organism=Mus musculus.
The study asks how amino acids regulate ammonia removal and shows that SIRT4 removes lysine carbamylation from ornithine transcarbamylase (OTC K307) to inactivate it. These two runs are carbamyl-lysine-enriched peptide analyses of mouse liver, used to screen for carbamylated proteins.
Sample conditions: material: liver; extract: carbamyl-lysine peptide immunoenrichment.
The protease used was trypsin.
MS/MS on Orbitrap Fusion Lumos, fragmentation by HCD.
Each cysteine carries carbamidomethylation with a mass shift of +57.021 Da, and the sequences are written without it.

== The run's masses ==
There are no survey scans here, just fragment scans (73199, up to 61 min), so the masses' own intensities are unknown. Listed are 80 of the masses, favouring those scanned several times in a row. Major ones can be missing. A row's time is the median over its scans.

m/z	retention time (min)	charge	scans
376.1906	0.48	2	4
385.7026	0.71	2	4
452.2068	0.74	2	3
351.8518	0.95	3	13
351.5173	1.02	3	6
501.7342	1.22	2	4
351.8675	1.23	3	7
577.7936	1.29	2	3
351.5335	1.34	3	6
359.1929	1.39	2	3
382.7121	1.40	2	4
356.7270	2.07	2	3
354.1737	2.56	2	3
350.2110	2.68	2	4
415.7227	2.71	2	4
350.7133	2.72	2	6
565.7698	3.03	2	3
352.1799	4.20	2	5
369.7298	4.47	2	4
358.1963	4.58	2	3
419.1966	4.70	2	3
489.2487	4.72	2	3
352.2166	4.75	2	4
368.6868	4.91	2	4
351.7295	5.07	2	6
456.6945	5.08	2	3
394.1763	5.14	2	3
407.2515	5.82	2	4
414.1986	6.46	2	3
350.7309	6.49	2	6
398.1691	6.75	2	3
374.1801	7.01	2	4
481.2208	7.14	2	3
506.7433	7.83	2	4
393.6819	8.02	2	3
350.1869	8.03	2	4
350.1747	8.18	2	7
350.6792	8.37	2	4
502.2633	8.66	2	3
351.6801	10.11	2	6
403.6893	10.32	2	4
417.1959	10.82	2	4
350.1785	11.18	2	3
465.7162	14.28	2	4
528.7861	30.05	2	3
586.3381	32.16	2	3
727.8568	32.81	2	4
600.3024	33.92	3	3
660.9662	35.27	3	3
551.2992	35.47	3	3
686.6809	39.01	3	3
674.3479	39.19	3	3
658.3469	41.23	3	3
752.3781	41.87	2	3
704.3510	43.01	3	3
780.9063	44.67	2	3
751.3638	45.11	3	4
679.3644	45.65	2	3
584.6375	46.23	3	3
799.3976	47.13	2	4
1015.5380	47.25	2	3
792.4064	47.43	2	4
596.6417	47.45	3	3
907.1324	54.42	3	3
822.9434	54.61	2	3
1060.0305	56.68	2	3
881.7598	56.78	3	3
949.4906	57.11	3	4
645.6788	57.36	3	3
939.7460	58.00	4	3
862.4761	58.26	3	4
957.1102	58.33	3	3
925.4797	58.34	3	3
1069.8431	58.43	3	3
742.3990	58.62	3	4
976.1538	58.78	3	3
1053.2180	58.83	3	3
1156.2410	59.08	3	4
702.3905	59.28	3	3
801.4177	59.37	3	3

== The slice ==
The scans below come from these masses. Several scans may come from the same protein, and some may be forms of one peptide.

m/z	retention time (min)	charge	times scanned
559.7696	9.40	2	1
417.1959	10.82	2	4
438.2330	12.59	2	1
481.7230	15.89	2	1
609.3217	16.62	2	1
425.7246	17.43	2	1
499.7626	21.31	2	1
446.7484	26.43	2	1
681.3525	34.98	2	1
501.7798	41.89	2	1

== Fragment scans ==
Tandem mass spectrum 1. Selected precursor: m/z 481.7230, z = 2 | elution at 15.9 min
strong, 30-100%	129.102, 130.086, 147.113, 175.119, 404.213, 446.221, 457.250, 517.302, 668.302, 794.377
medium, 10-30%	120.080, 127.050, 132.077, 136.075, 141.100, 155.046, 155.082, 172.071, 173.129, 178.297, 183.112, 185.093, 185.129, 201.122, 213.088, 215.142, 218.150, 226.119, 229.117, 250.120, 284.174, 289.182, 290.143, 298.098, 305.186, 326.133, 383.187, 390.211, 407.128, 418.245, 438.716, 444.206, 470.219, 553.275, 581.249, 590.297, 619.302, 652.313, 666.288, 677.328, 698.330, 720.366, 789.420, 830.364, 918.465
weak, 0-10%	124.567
Fragment ions: 147.11 y1, 218.15 y2, 404.21 y4, 517.30 y5, 677.33 y6, 172.07 b2, 129.10 y1-H2O, 130.09 y1-NH3, 201.12 y2-NH3, 444.21 y8-H2O++, 155.05 b2-NH3
First choice: GNNCLDAAK
ID confidence: 99%

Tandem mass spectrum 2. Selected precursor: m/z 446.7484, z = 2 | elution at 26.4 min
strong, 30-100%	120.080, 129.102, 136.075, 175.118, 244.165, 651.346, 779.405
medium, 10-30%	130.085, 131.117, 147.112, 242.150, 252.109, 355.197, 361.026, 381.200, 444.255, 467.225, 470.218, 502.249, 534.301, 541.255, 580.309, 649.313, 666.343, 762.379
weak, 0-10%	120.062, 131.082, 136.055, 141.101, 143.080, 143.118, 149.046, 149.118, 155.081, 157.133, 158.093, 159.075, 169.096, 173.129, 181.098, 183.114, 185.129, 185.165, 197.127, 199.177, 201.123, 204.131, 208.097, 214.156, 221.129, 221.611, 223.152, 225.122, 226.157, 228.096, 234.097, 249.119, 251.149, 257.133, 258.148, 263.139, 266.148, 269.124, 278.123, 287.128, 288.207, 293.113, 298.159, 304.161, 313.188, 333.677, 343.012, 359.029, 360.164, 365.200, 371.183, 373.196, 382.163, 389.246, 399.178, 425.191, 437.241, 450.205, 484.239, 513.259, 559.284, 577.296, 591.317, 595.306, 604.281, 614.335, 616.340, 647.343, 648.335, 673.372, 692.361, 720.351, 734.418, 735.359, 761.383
Fragment ions: 175.12 y1, 304.16 y2, 467.23 y3, 580.31 y4, 651.35 y5, 779.41 y6, 242.15 b2, 313.19 b3, 158.09 y1-NH3, 762.38 y6-NH3, 381.20 y6-H2O++, 225.12 b2-NH3, 214.16 a2, 136.08 imm(Y)
First choice: LQALYER
ID confidence: 99%

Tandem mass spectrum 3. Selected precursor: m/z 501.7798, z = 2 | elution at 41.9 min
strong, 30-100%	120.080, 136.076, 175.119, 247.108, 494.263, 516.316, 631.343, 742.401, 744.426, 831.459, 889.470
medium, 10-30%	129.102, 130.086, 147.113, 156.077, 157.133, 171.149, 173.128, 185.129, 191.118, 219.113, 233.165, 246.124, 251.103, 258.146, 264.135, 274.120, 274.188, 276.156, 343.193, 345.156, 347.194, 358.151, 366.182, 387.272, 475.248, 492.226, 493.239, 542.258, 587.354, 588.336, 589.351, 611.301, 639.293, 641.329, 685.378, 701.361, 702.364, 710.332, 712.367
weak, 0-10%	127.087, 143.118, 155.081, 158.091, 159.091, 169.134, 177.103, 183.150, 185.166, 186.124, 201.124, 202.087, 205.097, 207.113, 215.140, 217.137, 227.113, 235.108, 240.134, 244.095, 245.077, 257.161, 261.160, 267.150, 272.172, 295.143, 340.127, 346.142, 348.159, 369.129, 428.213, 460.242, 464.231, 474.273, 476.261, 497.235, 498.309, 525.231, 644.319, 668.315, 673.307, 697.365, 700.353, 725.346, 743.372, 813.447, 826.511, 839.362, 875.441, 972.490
Fragment ions: 175.12 y1, 475.25 y3, 685.38 y5, 343.19 y5++, 742.40 y6, 889.47 y7, 261.16 b2, 158.09 y1-NH3, 233.17 a2, 120.08 imm(F), 159.09 imm(W)
First choice: IFGPIWNR
ID confidence: 85%

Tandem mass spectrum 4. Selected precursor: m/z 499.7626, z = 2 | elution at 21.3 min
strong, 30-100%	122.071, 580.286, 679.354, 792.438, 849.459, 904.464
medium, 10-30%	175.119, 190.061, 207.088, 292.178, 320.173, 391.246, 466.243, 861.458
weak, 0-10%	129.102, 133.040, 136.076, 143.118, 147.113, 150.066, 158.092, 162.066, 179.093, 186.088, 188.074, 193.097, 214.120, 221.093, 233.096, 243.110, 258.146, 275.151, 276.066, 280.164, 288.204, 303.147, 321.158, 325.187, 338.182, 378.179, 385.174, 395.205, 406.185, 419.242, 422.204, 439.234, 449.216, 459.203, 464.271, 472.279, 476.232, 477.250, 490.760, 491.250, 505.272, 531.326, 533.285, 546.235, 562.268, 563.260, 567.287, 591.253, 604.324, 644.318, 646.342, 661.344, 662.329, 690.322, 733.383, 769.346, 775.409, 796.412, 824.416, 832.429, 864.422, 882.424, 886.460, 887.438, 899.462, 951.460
Fragment ions: nothing assigned
First choice: unassigned

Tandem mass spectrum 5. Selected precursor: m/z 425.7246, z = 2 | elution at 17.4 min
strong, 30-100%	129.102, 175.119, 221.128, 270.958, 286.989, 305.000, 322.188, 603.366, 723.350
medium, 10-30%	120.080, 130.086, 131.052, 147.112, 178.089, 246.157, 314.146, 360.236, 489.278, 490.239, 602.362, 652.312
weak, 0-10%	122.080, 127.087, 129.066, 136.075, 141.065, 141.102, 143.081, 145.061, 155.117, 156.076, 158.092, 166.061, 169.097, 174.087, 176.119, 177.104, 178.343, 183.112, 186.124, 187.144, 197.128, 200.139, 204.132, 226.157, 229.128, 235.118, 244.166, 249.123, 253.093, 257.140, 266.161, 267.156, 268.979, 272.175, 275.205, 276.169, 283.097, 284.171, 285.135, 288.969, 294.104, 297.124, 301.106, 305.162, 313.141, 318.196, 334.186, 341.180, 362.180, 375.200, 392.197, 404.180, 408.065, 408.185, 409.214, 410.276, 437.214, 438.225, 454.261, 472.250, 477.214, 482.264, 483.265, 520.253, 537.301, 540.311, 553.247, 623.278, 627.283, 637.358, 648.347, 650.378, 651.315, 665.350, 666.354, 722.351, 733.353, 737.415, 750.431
Fragment ions: 175.12 y1, 322.19 y2, 437.21 y3, 651.32 y5, 722.35 y6, 200.14 b2, 158.09 y1-NH3, 305.16 y2-NH3, 183.11 b2-NH3, 120.08 imm(F)
First choice: KAVDDFR
ID confidence: 85%

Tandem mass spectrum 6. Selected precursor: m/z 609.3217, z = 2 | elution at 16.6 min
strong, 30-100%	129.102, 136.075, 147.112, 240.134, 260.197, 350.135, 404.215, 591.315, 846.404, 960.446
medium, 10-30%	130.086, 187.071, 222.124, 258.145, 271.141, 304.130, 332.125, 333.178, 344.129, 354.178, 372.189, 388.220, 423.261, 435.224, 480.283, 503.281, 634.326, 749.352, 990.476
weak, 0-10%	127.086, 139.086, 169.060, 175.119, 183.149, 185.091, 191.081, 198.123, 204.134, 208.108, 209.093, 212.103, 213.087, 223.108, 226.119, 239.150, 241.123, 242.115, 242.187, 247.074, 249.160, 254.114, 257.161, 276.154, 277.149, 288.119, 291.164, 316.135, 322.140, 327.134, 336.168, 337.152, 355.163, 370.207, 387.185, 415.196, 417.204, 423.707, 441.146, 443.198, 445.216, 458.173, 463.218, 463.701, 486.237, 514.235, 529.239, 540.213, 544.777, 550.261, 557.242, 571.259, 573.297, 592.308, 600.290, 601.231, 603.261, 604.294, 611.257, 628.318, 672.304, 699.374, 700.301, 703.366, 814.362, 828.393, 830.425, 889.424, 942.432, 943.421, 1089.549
Fragment ions: 147.11 y1, 204.13 y2, 291.16 y3, 388.22 y4, 604.29 y6, 703.37 y7, 889.42 y9, 445.22 y9++, 990.48 y10, 1089.55 y11, 830.43 b8, 129.10 y1-H2O, 130.09 y1-NH3, 370.21 y4-H2O
First choice: KVTGEVTDPSGK
ID confidence: 90%
Likely interfering peptide: EKNPDMVAGEK [z=2] - 258.15 b2, 276.15 y2, 333.18 y3, 372.19 b3, 404.22 y4, 503.28 y5, 634.33 y6, 749.35 y7, 846.40 y8, 942.43 b9, 960.45 y9

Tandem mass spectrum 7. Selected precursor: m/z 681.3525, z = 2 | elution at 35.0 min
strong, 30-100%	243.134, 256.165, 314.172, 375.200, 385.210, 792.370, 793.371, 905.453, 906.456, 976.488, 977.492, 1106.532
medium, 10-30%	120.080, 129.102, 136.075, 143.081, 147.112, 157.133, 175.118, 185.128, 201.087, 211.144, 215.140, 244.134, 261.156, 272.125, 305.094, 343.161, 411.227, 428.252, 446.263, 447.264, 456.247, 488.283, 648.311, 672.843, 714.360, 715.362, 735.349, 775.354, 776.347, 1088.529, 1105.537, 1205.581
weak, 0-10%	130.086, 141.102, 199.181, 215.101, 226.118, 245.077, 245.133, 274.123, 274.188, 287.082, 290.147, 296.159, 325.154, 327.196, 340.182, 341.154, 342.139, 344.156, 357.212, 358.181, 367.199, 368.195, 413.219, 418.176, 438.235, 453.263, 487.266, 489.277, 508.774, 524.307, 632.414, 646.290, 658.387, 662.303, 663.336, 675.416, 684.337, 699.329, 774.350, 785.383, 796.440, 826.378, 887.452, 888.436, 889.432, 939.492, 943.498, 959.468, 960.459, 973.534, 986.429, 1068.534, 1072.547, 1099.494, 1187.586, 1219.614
Fragment ions: 147.11 y1, 261.16 y2, 375.20 y3, 488.28 y4, 648.31 y5, 735.35 y6, 792.37 y7, 905.45 y8, 976.49 y9, 1105.54 y10, 143.08 b2, 256.17 b3, 385.21 b4, 456.25 b5, 129.10 y1-H2O, 130.09 y1-NH3, 244.13 y2-NH3, 774.35 y7-H2O, 775.35 y7-NH3, 887.45 y8-H2O, 888.44 y8-NH3, 959.47 y9-NH3, 367.20 b4-H2O, 438.24 b5-H2O, 357.21 a4, 428.25 a5, 287.08 internal GSC-H2O, 296.16 internal ALE-H2O, 305.09 internal GSC, 314.17 internal ALE, 418.18 internal LGSC, 793.37 y7 isotope, 889.43 y8-NH3 isotope, 906.46 y8 isotope, 977.49 y9 isotope, 1106.53 y10 isotope
First choice: AALEALGSCLNNK with an M+1 precursor
ID confidence: 90%

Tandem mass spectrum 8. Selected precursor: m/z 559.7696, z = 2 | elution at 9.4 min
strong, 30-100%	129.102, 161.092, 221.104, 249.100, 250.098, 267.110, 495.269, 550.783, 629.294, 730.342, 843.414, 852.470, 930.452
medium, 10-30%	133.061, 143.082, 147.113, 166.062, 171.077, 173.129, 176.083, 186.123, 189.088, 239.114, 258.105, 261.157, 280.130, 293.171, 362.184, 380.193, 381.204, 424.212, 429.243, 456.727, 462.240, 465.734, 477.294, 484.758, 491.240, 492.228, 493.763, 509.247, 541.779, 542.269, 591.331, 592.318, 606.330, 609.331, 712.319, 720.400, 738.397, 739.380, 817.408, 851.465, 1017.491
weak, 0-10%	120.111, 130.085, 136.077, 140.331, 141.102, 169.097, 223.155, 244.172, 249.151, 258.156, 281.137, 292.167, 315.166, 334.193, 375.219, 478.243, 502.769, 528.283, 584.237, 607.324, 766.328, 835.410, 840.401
Fragment ions: 147.11 y1, 492.23 y4, 629.29 y5, 730.34 y6, 843.41 y7, 930.45 y8, 465.73 y8++, 1017.49 y9, 509.25 y9++, 189.09 b2, 129.10 y1-H2O, 130.09 y1-NH3, 712.32 y6-H2O, 456.73 y8-H2O++, 171.08 b2-H2O, 258.11 b3-H2O, 161.09 a2
First choice: TSSLTHSEEK
ID confidence: 99%

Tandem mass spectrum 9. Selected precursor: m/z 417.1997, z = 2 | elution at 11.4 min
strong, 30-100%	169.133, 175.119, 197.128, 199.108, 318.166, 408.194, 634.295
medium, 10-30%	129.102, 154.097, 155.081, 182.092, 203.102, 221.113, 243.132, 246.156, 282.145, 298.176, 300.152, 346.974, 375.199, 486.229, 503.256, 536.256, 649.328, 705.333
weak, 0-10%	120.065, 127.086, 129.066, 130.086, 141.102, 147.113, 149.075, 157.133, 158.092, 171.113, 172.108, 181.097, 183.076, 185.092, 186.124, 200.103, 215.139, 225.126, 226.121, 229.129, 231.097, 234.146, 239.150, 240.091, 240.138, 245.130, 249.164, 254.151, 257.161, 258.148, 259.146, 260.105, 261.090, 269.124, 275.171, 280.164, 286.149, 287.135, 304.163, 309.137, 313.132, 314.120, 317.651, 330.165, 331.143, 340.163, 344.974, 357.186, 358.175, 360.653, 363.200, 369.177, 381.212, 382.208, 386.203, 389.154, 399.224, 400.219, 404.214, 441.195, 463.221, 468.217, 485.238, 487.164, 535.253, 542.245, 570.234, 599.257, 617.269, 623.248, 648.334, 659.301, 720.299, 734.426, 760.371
Fragment ions: 175.12 y1, 246.16 y2, 375.20 y3, 503.26 y4, 634.30 y5, 317.65 y5++, 705.33 y6, 200.10 b2, 331.14 b3, 158.09 y1-NH3, 229.13 y2-NH3, 357.19 y3-H2O, 358.18 y3-NH3, 486.23 y4-NH3, 617.27 y5-NH3, 309.14 y5-NH3++, 182.09 b2-H2O, 183.08 b2-NH3, 313.13 b3-H2O, 314.12 b3-NH3, 441.20 b4-H2O, 570.23 b5-H2O, 172.11 a2, 408.19 precursor-H2O++
First choice: QAMQEAR
ID confidence: 99%

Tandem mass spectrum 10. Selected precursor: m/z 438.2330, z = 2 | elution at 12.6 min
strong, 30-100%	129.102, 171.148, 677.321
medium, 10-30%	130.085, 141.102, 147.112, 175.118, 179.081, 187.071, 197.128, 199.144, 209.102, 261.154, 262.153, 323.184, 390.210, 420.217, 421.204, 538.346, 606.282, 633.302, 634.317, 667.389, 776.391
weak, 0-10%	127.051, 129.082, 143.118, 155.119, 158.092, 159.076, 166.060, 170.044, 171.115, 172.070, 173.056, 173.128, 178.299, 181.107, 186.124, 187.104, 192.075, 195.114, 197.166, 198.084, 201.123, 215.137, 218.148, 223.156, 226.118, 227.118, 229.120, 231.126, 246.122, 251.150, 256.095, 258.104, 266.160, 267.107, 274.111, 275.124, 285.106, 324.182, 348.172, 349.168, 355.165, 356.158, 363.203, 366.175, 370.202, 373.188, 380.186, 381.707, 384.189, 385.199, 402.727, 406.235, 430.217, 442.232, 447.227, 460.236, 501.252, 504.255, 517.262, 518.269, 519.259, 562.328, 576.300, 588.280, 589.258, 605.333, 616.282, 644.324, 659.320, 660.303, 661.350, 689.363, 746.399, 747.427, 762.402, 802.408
Fragment ions: 175.12 y1, 262.15 y2, 390.21 y3, 519.26 y4, 606.28 y5, 677.32 y6, 776.39 y7, 199.14 b2, 158.09 y1-NH3, 373.19 y3-NH3, 588.28 y5-H2O, 589.26 y5-NH3, 659.32 y6-H2O, 660.30 y6-NH3, 380.19 y7-NH3++, 171.15 a2
First choice: VVASEQSR
ID confidence: 99%

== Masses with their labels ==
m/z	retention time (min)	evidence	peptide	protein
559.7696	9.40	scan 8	TSSLTHSEEK	Ranbp3
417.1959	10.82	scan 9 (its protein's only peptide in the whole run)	QAMQEAR	Smco4 (rests on one peptide)
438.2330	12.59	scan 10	VVASEQSR	Pmvk
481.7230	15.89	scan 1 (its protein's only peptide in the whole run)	GNNCLDAAK	Gfra1 (rests on one peptide)
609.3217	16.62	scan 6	KVTGEVTDPSGK	Osbp
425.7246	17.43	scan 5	KAVDDFR	Atp6v1c1
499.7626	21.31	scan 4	unlabelled	-
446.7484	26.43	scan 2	LQALYER	L2hgdh
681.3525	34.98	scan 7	AALEALGSCLNNK with an M+1 precursor	Shmt2
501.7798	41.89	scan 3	IFGPIWNR	G6pdx